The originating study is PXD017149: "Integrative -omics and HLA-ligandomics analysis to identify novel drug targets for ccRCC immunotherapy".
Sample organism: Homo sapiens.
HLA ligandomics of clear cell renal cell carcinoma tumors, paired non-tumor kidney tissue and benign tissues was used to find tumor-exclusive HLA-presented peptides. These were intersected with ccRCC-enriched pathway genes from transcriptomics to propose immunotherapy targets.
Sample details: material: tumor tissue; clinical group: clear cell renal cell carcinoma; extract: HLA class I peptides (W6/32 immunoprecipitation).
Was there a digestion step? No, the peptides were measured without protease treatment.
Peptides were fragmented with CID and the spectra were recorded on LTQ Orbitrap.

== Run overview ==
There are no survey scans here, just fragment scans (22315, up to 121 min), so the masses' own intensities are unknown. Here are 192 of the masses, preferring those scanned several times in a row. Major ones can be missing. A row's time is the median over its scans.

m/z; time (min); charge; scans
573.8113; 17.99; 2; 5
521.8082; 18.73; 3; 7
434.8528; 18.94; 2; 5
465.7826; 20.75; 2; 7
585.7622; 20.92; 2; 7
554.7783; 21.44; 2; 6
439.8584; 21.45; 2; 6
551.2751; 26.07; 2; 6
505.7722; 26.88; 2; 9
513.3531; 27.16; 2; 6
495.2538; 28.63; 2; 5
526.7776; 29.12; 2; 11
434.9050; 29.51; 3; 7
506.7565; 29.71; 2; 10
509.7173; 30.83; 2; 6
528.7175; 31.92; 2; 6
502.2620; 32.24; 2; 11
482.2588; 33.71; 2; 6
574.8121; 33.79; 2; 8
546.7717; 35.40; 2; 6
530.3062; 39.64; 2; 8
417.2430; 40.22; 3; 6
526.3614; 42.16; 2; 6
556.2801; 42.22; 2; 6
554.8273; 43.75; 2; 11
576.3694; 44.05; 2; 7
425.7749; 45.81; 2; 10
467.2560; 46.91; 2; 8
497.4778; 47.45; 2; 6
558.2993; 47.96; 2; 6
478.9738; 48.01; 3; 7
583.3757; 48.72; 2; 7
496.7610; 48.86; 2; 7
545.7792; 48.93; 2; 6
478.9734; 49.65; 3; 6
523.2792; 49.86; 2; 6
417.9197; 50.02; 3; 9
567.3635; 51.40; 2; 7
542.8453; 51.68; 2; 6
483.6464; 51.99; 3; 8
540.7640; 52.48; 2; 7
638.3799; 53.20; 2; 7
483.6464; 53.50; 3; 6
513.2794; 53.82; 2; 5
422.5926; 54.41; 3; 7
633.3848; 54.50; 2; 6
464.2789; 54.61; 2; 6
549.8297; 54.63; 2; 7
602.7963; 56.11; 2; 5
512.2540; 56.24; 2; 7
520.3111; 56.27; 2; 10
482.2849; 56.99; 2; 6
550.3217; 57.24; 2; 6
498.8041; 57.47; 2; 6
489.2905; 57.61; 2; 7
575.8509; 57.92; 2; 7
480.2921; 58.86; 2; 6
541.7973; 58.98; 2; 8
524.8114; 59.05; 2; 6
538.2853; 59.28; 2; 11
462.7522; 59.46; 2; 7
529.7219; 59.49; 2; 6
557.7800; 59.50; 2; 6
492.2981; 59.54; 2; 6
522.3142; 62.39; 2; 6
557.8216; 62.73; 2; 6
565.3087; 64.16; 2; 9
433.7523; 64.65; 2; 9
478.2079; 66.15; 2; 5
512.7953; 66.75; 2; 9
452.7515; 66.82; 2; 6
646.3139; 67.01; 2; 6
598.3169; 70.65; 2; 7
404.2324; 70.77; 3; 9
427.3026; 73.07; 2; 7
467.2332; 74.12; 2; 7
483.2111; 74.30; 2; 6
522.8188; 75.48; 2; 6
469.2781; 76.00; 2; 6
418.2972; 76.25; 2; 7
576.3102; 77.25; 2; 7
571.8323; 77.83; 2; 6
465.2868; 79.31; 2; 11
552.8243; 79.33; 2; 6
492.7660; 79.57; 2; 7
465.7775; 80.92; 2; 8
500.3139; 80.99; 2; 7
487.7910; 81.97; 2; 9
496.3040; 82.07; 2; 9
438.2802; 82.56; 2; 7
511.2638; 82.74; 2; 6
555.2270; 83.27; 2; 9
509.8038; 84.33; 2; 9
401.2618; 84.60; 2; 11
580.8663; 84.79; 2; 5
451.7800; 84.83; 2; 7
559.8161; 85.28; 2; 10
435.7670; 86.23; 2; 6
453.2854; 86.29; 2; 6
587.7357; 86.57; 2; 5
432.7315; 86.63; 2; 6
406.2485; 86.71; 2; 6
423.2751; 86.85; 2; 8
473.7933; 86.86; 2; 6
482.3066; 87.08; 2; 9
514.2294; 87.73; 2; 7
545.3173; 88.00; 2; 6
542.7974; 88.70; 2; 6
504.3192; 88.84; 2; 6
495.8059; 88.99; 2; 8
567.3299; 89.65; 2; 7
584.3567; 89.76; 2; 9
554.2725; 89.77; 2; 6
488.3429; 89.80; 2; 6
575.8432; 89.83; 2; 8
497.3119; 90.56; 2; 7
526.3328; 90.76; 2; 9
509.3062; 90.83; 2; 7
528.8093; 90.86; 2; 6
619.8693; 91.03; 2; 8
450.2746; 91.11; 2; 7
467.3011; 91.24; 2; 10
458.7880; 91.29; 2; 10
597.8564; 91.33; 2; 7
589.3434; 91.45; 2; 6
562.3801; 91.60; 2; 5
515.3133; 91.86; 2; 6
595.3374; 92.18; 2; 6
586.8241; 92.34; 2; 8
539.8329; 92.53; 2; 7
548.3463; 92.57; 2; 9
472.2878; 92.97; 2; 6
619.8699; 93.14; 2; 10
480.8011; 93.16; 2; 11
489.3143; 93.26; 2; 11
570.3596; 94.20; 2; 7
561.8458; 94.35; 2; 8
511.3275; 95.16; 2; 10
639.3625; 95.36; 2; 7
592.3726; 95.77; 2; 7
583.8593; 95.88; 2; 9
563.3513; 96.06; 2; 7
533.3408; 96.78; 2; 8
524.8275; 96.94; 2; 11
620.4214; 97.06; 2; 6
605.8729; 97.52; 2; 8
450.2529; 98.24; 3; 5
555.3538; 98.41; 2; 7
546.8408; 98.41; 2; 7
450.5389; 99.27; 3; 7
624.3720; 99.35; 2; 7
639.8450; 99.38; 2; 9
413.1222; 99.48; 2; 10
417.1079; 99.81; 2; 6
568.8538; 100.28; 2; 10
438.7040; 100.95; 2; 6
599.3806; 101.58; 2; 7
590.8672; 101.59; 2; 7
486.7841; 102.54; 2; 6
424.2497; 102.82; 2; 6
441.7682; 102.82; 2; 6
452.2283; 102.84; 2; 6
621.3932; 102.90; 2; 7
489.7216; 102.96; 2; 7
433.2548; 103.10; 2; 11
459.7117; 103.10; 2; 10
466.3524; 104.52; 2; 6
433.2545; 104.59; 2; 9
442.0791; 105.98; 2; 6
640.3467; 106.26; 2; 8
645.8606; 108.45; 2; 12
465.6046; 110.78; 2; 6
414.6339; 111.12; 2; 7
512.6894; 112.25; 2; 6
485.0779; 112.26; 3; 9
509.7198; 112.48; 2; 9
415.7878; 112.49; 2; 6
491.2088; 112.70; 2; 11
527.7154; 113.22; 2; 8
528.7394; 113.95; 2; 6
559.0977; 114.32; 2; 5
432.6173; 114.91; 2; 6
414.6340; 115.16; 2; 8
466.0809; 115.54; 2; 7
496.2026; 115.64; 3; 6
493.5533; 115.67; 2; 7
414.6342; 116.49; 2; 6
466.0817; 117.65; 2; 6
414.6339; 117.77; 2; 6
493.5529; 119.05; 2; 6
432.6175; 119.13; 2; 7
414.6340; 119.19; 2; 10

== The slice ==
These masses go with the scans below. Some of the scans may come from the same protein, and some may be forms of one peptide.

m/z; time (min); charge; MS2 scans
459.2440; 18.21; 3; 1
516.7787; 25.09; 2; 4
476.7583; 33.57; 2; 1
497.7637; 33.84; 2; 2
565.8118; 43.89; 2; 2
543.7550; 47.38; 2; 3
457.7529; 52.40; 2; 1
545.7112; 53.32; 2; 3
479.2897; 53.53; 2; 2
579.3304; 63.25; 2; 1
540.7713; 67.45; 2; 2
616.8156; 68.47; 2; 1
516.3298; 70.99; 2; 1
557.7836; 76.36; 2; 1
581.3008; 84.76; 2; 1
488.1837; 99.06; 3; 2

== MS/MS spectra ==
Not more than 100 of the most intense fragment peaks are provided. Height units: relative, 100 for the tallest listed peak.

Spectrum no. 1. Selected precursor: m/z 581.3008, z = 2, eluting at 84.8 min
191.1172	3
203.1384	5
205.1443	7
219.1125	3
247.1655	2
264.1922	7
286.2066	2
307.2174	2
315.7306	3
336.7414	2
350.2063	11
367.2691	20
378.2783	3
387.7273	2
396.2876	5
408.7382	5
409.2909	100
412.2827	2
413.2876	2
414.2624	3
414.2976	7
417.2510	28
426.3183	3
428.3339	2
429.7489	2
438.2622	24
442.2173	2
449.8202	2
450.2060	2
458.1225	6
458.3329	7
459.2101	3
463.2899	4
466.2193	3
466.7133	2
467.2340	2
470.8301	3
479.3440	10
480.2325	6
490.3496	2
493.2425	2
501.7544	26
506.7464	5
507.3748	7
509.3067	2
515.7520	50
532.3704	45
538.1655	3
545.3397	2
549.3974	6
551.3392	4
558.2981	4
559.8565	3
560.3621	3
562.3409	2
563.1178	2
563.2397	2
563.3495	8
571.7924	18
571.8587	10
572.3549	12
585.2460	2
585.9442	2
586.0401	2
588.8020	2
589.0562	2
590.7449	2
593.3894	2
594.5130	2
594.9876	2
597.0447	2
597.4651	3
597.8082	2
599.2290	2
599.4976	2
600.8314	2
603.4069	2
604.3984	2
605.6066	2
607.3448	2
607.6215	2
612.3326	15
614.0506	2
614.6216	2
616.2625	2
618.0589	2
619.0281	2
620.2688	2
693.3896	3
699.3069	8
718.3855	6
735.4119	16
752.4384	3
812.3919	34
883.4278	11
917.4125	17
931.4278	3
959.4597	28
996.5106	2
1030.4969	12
Candidate: VEHDAFIFAL, 90%
From: Nuclear pore complex protein Nup160 (NUP160, Q12769)
Fragment matches:
  203.1384 y(2)
  350.2063 y(3)
  463.2899 y(4)
  480.2325 b(8)²⁺
  506.7464 b(9)-H2O²⁺
  515.7520 b(9)²⁺
  699.3069 b(6)
  812.3919 b(7)
  959.4597 b(8)
  1030.4969 b(9)

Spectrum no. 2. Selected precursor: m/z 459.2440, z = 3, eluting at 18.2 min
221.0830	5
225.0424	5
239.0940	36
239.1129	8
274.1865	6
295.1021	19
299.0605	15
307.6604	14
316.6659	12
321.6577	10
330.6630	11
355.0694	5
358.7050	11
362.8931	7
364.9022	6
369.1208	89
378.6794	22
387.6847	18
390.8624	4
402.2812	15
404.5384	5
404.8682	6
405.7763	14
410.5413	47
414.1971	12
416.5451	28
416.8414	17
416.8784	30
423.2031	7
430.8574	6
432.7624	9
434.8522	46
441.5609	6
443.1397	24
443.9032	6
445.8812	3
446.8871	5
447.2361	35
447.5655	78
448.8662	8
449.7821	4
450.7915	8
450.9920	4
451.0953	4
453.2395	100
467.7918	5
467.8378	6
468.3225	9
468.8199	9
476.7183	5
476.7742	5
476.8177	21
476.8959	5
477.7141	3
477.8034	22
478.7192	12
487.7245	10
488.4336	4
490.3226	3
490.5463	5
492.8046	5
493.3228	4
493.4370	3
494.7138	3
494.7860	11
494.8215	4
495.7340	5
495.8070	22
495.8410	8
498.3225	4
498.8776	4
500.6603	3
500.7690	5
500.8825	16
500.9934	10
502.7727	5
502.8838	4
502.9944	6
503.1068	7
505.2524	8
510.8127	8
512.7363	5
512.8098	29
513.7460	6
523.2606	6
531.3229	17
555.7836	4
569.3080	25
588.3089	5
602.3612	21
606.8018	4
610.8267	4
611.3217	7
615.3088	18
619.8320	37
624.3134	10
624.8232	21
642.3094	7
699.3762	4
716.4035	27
Candidate: HTINGHNAEVRK, 99%
From: Heterogeneous nuclear ribonucleoproteins A2/B1 (HNRNPA2B1, P22626)
Fragment matches:
  239.1129 b(2)
  321.6577 b(6)-H2O²⁺
  330.6630 b(6)²⁺
  358.7050 y(6)²⁺
  378.6794 b(7)-H2O²⁺
  387.6847 b(7)²⁺
  402.2812 y(3)
  414.1971 b(8)-H2O²⁺
  423.2031 b(8)²⁺
  447.2361 y(8)-NH3²⁺
  453.2395 precursor-H2O³⁺
  478.7192 b(9)-H2O²⁺
  487.7245 b(9)²⁺
  505.2524 b(5)-H2O
  523.2606 b(5)
  531.3229 y(4)
  569.3080 y(10)²⁺
  602.3612 y(5)
  610.8267 y(11)-H2O²⁺
  611.3217 y(11)-NH3²⁺
  615.3088 b(11)²⁺
  619.8320 y(11)²⁺
  642.3094 b(6)-H2O
  699.3762 y(6)-NH3
  716.4035 y(6)

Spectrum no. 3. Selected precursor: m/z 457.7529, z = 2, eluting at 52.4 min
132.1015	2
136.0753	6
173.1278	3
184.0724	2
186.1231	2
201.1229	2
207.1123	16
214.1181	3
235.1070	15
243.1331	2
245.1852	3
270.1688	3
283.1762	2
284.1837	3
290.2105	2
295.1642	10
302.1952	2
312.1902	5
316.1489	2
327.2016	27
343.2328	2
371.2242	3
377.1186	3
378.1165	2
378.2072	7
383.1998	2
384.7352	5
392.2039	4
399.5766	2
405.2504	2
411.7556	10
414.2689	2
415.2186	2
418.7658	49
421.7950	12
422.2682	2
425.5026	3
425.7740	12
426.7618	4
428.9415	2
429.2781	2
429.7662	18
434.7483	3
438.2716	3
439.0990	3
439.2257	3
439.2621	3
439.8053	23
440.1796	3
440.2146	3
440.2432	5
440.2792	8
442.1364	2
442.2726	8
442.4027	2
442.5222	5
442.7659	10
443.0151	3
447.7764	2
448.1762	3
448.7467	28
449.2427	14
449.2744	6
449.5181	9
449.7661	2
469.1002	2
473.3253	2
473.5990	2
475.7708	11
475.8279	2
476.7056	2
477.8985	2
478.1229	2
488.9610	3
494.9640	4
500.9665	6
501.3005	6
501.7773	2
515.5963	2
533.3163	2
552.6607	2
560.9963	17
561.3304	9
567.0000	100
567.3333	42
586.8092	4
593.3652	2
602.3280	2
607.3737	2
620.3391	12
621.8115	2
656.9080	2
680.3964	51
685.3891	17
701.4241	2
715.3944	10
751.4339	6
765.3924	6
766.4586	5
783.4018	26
Candidate: YASKGLYL, 98%
From: von Willebrand factor (VWF, P04275)
Fragment matches:
  132.1015 y(1)
  136.0753 Y immonium
  207.1123 a(2)
  235.1070 b(2)
  295.1642 y(2)
  383.1998 b(7)-H2O²⁺
  392.2039 b(7)²⁺
  448.7467 precursor-H2O²⁺
  449.2427 precursor-NH3²⁺
  593.3652 y(5)
  602.3280 b(6)-H2O
  620.3391 b(6)
  680.3964 y(6)
  751.4339 y(7)
  765.3924 b(7)-H2O
  783.4018 b(7)

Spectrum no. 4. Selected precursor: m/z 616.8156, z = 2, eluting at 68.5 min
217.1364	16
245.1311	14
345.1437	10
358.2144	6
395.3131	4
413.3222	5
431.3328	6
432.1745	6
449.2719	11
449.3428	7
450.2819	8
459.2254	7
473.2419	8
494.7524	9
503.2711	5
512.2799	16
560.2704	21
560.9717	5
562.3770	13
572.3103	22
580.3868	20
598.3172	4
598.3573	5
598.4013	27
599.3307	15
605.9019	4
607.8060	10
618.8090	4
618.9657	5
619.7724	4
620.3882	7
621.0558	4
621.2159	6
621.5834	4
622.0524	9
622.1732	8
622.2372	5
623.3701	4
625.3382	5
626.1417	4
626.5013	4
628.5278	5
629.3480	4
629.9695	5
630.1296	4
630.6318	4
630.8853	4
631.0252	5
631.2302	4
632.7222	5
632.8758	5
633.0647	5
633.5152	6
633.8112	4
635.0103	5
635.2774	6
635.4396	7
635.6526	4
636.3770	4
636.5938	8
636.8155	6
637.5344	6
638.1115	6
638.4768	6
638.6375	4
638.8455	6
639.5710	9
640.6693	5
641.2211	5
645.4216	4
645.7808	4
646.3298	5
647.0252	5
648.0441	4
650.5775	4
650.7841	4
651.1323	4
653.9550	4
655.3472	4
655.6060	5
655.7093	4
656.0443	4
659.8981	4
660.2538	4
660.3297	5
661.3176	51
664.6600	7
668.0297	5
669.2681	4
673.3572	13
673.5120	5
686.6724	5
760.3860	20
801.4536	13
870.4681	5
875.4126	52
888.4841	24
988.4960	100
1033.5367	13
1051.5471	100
Candidate: LMIDVTKSYY, 99%
From: Dynactin subunit 5 (DCTN5, Q9BTE1)
Fragment matches:
  217.1364 a(2)
  245.1311 b(2)
  345.1437 y(2)
  358.2144 b(3)
  432.1745 y(3)
  459.2254 int. MIDV
  473.2419 b(4)
  494.7524 y(8)²⁺
  560.2704 y(4)
  572.3103 b(5)
  607.8060 precursor-H2O²⁺
  655.3472 b(6)-H2O
  661.3176 y(5)
  673.3572 b(6)
  760.3860 y(6)
  801.4536 b(7)
  870.4681 b(8)-H2O
  875.4126 y(7)
  888.4841 b(8)
  988.4960 y(8)
  1033.5367 b(9)-H2O
  1051.5471 b(9)

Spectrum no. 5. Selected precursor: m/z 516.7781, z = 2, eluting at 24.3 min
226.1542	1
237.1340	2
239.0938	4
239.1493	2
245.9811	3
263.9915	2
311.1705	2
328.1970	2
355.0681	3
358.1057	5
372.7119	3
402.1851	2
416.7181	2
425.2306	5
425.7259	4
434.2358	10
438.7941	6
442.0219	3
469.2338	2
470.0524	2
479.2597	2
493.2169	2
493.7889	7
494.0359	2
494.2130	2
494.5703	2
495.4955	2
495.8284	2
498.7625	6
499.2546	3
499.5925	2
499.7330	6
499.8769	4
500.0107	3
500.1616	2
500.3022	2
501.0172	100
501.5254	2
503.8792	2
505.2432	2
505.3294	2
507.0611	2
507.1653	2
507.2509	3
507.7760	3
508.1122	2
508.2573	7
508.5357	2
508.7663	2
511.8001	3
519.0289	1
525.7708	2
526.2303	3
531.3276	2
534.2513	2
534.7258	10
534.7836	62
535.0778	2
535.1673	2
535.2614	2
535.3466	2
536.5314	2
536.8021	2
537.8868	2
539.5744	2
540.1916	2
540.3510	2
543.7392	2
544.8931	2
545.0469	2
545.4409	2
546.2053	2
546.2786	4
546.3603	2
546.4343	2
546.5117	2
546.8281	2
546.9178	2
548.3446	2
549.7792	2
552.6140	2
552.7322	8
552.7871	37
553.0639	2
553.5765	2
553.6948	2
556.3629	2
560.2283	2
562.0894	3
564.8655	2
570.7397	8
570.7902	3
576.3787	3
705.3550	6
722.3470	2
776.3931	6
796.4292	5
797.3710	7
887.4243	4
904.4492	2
Candidate: KQAPENKAF, 90%
From: von Willebrand factor (VWF, P04275)
Fragment matches:
  239.1493 b(2)-H2O
  311.1705 b(3)-NH3
  328.1970 b(3)
  425.2306 b(8)-H2O²⁺
  425.7259 b(8)-NH3²⁺
  434.2358 b(8)²⁺
  479.2597 y(4)
  507.7760 precursor-H2O²⁺
  508.2573 precursor-NH3²⁺
  705.3550 y(6)
  776.3931 y(7)
  796.4292 b(7)
  887.4243 y(8)-NH3
  904.4492 y(8)

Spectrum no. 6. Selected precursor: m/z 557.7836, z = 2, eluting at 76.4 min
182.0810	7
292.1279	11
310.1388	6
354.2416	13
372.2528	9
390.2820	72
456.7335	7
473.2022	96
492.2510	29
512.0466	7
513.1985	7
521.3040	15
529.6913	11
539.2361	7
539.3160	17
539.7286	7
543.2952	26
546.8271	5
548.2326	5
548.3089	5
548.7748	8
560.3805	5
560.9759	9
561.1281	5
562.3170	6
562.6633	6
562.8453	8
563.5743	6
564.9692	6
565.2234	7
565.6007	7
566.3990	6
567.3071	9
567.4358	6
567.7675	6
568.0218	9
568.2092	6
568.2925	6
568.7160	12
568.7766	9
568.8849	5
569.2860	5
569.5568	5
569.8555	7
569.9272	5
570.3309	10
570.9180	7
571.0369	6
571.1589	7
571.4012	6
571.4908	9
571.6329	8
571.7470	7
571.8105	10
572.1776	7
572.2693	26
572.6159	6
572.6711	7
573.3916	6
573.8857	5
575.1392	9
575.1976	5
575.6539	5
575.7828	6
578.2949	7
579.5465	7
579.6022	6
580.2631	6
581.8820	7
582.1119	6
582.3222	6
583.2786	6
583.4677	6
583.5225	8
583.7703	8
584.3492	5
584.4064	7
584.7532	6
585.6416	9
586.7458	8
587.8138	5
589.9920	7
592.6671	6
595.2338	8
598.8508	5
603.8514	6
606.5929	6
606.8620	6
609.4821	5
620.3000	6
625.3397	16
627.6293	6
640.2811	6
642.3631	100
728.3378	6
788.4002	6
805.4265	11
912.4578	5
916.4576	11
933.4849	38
Candidate: LLANMVYQY, 95%
From: Proteasome subunit beta type-5 (PSMB5, P28074)
Fragment matches:
  182.0810 y(1)
  292.1279 y(2)-H2O
  310.1388 y(2)
  473.2022 y(3)
  543.2952 b(5)
  548.7748 precursor-H2O²⁺
  572.2693 y(4)
  625.3397 b(6)-NH3
  642.3631 b(6)
  788.4002 b(7)-NH3
  805.4265 b(7)
  916.4576 b(8)-NH3
  933.4849 b(8)

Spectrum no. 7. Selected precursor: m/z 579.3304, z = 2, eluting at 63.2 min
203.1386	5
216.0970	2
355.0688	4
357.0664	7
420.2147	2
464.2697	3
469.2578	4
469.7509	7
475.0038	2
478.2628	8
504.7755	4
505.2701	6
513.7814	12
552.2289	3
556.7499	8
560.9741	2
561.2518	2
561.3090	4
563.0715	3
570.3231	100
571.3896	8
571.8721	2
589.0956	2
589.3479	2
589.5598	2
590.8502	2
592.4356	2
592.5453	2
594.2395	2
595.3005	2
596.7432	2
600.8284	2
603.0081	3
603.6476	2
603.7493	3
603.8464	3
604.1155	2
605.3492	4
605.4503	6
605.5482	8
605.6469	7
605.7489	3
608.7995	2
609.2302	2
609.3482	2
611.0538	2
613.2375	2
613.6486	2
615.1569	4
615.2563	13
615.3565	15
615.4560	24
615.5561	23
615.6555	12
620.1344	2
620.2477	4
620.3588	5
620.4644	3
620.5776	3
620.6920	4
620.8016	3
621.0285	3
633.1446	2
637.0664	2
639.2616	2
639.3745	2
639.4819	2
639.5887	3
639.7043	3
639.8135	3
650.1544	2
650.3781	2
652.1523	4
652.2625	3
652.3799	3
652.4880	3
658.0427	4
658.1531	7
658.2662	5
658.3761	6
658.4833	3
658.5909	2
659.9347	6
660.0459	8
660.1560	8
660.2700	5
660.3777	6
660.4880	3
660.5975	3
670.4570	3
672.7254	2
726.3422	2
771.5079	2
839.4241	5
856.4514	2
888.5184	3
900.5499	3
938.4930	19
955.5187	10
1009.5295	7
Candidate: QEETVRIVAL, 99%
From: Lipoma-preferred partner (LPP, Q93052) (or a close relative)
Fragment matches:
  203.1386 y(2)
  420.2147 b(7)-NH3²⁺
  469.2578 b(8)-H2O²⁺
  469.7509 b(8)-NH3²⁺
  478.2628 b(8)²⁺
  504.7755 b(9)-H2O²⁺
  505.2701 b(9)-NH3²⁺
  513.7814 b(9)²⁺
  570.3231 precursor-H2O²⁺
  571.3896 y(5)
  670.4570 y(6)
  726.3422 b(6)-NH3
  771.5079 y(7)
  839.4241 b(7)-NH3
  856.4514 b(7)
  900.5499 y(8)
  938.4930 b(8)-NH3
  955.5187 b(8)
  1009.5295 b(9)-NH3

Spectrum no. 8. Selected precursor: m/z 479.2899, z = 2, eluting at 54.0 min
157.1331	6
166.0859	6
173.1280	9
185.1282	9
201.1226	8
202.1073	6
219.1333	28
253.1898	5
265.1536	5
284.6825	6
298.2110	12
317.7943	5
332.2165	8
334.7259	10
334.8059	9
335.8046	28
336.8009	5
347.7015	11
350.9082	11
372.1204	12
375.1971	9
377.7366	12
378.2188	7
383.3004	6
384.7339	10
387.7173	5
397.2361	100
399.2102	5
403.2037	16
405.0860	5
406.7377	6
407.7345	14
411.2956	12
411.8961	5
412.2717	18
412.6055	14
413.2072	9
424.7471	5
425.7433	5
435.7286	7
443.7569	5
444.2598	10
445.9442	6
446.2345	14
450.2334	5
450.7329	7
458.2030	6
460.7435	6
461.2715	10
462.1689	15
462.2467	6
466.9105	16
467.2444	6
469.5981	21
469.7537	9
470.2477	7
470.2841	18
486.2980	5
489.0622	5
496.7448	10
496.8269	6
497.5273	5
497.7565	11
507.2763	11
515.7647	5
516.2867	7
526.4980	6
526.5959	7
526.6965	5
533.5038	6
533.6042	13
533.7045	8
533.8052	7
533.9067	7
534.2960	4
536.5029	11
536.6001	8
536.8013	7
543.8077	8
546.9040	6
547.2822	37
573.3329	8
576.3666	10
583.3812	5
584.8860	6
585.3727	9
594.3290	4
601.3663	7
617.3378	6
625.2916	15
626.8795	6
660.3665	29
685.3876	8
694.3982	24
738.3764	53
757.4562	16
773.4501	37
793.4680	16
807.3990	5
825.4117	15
Candidate: IAILTAAER, 99%
From: Monoglyceride lipase (MGLL, Q99685)
Fragment matches:
  157.1331 a(2)
  185.1282 b(2)
  298.2110 b(3)
  375.1971 y(3)
  378.2188 y(7)-H2O²⁺
  383.3004 a(4)
  411.2956 b(4)
  446.2345 y(4)
  470.2841 precursor-H2O²⁺
  547.2822 y(5)
  583.3812 b(6)
  660.3665 y(6)
  773.4501 y(7)

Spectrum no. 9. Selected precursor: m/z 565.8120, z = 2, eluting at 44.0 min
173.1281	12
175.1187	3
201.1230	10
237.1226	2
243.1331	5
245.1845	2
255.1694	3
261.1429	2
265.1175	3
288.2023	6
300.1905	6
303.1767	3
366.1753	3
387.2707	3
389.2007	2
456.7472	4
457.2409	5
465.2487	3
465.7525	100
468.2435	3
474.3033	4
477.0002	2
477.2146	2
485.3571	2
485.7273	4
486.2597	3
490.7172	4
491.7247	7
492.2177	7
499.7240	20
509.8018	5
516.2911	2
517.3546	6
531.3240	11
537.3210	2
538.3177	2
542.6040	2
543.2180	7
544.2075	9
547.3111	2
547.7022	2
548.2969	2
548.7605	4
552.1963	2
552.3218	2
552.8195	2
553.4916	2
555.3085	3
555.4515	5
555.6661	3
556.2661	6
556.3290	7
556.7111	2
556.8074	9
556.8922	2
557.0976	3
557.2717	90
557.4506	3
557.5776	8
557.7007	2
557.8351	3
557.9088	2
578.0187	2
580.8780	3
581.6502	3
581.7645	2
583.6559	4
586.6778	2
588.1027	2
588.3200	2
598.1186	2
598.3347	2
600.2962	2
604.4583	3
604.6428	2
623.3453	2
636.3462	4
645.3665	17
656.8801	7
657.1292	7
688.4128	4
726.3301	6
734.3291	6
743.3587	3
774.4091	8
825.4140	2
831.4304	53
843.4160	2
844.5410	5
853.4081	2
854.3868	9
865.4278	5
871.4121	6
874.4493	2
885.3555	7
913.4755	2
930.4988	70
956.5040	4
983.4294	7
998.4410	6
Candidate: TVVGENGSVLR, 99%
From: Inner centromere protein (INCENP, Q9NQS7)
Fragment matches:
  173.1281 a(2)
  175.1187 y(1)
  201.1230 b(2)
  288.2023 y(2)
  300.1905 b(3)
  387.2707 y(3)
  456.7472 y(9)-H2O²⁺
  457.2409 y(9)-NH3²⁺
  465.7525 y(9)²⁺
  468.2435 b(5)-H2O
  474.3033 y(4)
  486.2597 b(5)
  531.3240 y(5)
  556.8074 precursor-H2O²⁺
  600.2962 b(6)
  645.3665 y(6)
  774.4091 y(7)
  825.4140 b(9)-H2O
  831.4304 y(8)
  843.4160 b(9)
  913.4755 y(9)-NH3
  930.4988 y(9)
  956.5040 b(10)

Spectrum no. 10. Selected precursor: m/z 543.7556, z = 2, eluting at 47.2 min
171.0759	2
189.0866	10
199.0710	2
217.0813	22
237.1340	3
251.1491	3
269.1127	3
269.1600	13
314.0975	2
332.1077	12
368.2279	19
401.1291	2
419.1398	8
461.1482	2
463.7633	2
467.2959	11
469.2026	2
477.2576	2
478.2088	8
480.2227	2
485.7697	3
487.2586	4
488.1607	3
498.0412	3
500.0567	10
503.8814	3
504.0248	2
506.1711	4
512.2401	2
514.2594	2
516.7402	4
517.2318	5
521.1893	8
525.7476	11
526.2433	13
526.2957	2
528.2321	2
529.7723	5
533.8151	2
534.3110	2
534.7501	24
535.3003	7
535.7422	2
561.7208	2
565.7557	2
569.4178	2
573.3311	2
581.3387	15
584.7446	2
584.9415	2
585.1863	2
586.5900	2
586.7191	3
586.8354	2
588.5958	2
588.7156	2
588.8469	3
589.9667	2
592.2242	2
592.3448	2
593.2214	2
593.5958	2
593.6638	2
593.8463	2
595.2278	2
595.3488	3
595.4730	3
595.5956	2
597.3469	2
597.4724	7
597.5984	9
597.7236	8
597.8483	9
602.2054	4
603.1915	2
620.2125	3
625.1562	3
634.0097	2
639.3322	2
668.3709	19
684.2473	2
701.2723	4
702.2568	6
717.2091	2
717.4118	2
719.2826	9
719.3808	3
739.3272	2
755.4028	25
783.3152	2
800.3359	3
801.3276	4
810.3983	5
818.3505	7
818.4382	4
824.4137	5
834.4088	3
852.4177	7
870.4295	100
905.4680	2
Candidate: SEDSSNVVHL, 99%
From: Integrin beta-2 (ITGB2, P05107)
Fragment matches:
  189.0866 a(2)
  199.0710 b(2)-H2O
  217.0813 b(2)
  237.1340 int. VH
  251.1491 y(2)-H2O
  269.1600 y(2)
  314.0975 b(3)-H2O
  332.1077 b(3)
  368.2279 y(3)
  401.1291 b(4)-H2O
  419.1398 b(4)
  467.2959 y(4)
  469.2026 b(9)-H2O²⁺
  478.2088 b(9)²⁺
  488.1607 b(5)-H2O
  506.1711 b(5)
  534.7501 precursor-H2O²⁺
  581.3387 y(5)
  602.2054 b(6)-H2O
  603.1915 b(6)-NH3
  620.2125 b(6)
  668.3709 y(6)
  701.2723 b(7)-H2O
  702.2568 b(7)-NH3
  719.2826 b(7)
  755.4028 y(7)
  800.3359 b(8)-H2O
  801.3276 b(8)-NH3
  818.3505 b(8)
  852.4177 y(8)-H2O
  870.4295 y(8)

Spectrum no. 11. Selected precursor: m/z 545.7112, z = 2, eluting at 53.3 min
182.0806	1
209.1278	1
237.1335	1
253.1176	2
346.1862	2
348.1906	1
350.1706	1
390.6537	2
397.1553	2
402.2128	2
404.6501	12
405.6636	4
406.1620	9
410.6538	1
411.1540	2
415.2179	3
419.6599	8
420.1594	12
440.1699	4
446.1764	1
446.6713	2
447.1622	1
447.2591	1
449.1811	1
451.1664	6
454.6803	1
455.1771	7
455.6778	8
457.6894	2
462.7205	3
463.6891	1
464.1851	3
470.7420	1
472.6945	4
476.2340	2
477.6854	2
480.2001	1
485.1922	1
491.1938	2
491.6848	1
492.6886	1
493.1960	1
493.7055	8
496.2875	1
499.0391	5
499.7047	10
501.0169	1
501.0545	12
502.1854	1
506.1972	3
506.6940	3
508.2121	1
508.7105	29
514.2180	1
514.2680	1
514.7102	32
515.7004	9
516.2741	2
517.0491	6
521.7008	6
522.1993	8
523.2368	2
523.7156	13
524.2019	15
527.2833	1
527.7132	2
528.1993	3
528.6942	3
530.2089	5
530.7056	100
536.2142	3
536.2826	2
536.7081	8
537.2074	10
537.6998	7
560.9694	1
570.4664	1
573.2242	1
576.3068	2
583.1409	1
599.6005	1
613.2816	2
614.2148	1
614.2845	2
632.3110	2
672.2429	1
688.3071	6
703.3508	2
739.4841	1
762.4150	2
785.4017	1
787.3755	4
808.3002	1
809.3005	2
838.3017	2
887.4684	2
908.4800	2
Candidate: SSGSSMDWAY, 70%
From: Carboxypeptidase A6 (CPA6, Q8N4T0), if the peptide is right
Fragment matches:
  182.0806 y(1)
  253.1176 y(2)
  536.2142 y(4)-H2O
  536.7081 precursor-H2O²⁺
  537.2074 precursor-H2O²⁺ isotope
  838.3017 b(8)

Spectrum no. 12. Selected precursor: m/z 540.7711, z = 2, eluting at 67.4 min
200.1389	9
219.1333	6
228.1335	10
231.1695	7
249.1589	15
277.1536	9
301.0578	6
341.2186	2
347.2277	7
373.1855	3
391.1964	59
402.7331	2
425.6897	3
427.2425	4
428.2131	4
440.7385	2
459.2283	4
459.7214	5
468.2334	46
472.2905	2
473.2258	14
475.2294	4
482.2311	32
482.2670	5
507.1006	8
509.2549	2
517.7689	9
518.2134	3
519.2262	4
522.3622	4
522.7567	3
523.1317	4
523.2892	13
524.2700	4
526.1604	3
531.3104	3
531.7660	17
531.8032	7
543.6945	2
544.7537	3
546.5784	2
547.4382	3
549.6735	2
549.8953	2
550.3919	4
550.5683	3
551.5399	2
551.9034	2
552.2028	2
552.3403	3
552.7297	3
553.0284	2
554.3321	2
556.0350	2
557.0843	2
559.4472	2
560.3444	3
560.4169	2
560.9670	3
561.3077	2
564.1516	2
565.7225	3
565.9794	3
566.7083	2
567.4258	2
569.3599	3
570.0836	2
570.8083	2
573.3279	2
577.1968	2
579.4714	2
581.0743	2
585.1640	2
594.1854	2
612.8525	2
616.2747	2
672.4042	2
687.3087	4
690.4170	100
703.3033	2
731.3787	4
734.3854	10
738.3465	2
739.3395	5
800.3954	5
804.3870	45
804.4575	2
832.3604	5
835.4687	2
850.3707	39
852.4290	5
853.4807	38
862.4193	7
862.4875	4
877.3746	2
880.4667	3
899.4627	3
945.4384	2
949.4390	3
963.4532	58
Candidate: YLSDHSFLV, 99%
From: von Willebrand factor (VWF, P04275)
Fragment matches:
  231.1695 y(2)
  249.1589 a(2)
  277.1536 b(2)
  425.6897 b(7)²⁺
  473.2258 b(8)-H2O²⁺
  482.2311 b(8)²⁺
  531.7660 precursor-H2O²⁺
  616.2747 b(5)
  703.3033 b(6)
  804.3870 y(7)
  832.3604 b(7)-H2O
  850.3707 b(7)
  899.4627 y(8)-H2O
  945.4384 b(8)-H2O
  963.4532 b(8)
Probable co-eluting peptide: NLYPFVKTV, charge 2, m/z 540.81; its peaks: y(2) 219.1333, b(2) 228.1335, y(3) 347.2277, b(3) 391.1964, y(6) 690.4170, b(6) 734.3854, y(7) 853.4807

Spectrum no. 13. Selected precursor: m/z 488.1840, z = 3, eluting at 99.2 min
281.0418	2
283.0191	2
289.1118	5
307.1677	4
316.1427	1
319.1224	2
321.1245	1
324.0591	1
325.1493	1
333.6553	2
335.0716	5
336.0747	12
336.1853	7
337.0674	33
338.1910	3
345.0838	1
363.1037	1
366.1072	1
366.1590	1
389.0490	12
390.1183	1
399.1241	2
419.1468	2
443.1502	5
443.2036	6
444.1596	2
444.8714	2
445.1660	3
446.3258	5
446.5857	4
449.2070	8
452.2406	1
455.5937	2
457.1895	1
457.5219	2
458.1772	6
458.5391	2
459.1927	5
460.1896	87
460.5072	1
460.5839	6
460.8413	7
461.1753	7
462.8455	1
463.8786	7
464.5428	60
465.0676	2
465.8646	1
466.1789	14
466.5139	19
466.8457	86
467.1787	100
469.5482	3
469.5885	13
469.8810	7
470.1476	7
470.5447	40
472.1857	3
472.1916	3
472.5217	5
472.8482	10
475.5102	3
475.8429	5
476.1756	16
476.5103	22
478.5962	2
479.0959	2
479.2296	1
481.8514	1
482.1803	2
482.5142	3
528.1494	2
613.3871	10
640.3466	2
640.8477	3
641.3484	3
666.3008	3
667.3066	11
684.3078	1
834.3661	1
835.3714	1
Candidate: no peptide assigned

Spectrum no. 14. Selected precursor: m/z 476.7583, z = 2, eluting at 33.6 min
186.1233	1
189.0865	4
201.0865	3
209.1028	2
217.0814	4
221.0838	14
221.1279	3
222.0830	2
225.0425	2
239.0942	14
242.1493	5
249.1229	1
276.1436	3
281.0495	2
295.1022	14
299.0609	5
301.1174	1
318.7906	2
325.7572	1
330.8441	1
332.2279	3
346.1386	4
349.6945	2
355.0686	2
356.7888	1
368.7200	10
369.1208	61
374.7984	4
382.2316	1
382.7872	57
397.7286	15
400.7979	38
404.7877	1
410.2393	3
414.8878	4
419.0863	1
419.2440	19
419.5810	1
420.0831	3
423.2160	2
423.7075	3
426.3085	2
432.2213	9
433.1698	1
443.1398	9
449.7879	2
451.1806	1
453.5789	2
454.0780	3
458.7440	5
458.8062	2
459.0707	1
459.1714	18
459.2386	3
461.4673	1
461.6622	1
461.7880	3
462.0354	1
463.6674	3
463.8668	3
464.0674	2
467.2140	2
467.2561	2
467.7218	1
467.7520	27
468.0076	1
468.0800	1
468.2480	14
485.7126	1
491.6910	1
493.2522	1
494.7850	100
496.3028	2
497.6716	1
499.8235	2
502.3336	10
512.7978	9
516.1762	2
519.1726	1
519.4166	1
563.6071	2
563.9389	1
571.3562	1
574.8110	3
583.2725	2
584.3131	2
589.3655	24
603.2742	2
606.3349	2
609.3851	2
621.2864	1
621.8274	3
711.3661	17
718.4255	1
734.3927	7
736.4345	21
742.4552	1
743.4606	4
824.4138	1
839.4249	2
Candidate: DTFSGIGKK, 99%
From: Adipogenesis regulatory factor (ADIRF, Q15847)
Fragment matches:
  189.0865 a(2)
  217.0814 b(2)
  332.2279 y(3)
  346.1386 b(3)-H2O
  368.7200 y(7)²⁺
  410.2393 y(8)-H2O²⁺
  419.2440 y(8)²⁺
  433.1698 b(4)-H2O
  451.1806 b(4)
  467.7520 precursor-H2O²⁺
  468.2480 precursor-NH3²⁺
  502.3336 y(5)
  571.3562 y(6)-H2O
  589.3655 y(6)
  603.2742 b(6)-H2O
  621.2864 b(6)
  718.4255 y(7)-H2O
  736.4345 y(7)

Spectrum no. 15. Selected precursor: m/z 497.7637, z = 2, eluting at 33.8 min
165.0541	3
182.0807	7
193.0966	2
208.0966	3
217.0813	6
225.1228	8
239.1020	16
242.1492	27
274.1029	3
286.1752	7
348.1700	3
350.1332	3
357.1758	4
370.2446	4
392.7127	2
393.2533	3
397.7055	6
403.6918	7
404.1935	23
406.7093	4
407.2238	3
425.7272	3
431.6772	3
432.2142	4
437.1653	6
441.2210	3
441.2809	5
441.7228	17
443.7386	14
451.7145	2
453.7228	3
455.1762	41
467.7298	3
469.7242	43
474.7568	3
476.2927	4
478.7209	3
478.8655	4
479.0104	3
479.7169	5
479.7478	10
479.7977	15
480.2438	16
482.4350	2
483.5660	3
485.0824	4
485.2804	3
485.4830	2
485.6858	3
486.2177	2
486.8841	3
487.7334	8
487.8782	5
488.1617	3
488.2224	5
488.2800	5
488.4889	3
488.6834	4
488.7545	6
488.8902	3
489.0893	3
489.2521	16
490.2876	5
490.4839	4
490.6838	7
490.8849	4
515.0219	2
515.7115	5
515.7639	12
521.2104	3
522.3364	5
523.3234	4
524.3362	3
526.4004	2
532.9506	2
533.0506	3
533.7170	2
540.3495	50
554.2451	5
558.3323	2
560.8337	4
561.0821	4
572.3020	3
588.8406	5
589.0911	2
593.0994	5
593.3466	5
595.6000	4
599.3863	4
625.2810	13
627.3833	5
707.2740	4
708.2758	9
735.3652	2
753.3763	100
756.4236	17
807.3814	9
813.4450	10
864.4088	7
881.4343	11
Candidate: IQKAVSEGY, 99%
From: Cytidine deaminase (CDA, P32320)
Fragment matches:
  182.0807 y(1)
  217.0813 int. SE
  225.1228 b(2)-NH3
  239.1020 y(2)
  242.1492 b(2)
  274.1029 int. SEG
  350.1332 y(3)-H2O
  370.2446 b(3)
  407.2238 b(8)²⁺
  432.2142 y(8)-H2O²⁺
  437.1653 y(4)-H2O
  441.2210 y(8)²⁺
  441.2809 b(4)
  455.1762 y(4)
  488.7545 precursor-H2O²⁺
  489.2521 precursor-NH3²⁺
  522.3364 b(5)-H2O
  523.3234 b(5)-NH3
  540.3495 b(5)
  554.2451 y(5)
  599.3863 a(6)
  625.2810 y(6)
  627.3833 b(6)
  735.3652 y(7)-H2O
  753.3763 y(7)
  756.4236 b(7)
  813.4450 b(8)
  864.4088 y(8)-NH3
  881.4343 y(8)

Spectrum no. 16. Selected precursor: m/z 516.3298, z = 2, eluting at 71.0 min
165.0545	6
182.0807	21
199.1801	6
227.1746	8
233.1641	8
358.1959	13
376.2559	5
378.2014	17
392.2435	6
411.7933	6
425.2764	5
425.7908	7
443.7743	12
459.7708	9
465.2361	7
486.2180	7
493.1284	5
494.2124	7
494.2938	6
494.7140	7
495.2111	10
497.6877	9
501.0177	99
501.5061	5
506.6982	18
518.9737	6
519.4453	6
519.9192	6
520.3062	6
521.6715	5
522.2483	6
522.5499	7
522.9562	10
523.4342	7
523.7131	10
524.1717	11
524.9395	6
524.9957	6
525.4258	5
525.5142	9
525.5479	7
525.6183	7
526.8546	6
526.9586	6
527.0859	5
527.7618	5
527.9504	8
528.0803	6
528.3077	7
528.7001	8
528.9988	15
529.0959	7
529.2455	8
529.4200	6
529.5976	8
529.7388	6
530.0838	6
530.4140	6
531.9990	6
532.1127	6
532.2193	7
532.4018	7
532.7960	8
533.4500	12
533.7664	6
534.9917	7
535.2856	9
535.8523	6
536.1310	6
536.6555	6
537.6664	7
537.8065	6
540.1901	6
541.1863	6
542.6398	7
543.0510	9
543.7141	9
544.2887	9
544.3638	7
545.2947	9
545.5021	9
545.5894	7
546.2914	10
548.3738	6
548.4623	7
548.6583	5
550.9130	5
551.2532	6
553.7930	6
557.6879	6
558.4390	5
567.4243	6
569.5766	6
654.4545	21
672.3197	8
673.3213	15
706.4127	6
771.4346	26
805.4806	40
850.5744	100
Candidate: LLVKLSPVY, 99%
From: von Willebrand factor (VWF, P04275)
Fragment matches:
  182.0807 y(1)
  199.1801 a(2)
  227.1746 b(2)
  376.2559 b(7)²⁺
  378.2014 y(3)
  425.7908 b(8)²⁺
  465.2361 y(4)
  567.4243 b(5)
  654.4545 b(6)
  706.4127 y(6)
  805.4806 y(7)
  850.5744 b(8)

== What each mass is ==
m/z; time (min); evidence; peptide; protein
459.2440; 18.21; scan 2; HTINGHNAEVRK; HNRNPA2B1
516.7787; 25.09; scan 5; KQAPENKAF; VWF
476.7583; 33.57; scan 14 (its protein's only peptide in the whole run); DTFSGIGKK; ADIRF (rests on one peptide)
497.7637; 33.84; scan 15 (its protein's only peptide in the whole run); IQKAVSEGY; CDA (rests on one peptide)
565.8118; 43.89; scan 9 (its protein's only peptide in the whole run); TVVGENGSVLR; INCENP (rests on one peptide)
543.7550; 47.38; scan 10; SEDSSNVVHL; ITGB2
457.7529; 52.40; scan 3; YASKGLYL; VWF
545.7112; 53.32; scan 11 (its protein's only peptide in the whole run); SSGSSMDWAY (uncertain); CPA6, if the peptide is right (rests on one peptide)
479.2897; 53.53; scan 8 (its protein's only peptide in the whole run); IAILTAAER; MGLL (rests on one peptide)
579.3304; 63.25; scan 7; QEETVRIVAL; LPP (or a close relative)
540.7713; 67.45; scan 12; YLSDHSFLV; VWF
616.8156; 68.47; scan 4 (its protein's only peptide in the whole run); LMIDVTKSYY; DCTN5 (rests on one peptide)
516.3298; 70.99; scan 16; LLVKLSPVY; VWF
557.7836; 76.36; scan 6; LLANMVYQY; PSMB5
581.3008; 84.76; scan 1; VEHDAFIFAL; NUP160
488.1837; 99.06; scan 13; not assigned; -

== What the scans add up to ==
- Scans 3, 5, 12 and 16: 4 peptides of von Willebrand factor (VWF, P04275). These scans cover residues 113-120, 508-516, 1430-1438 and 1584-1592 of its 2813 residues.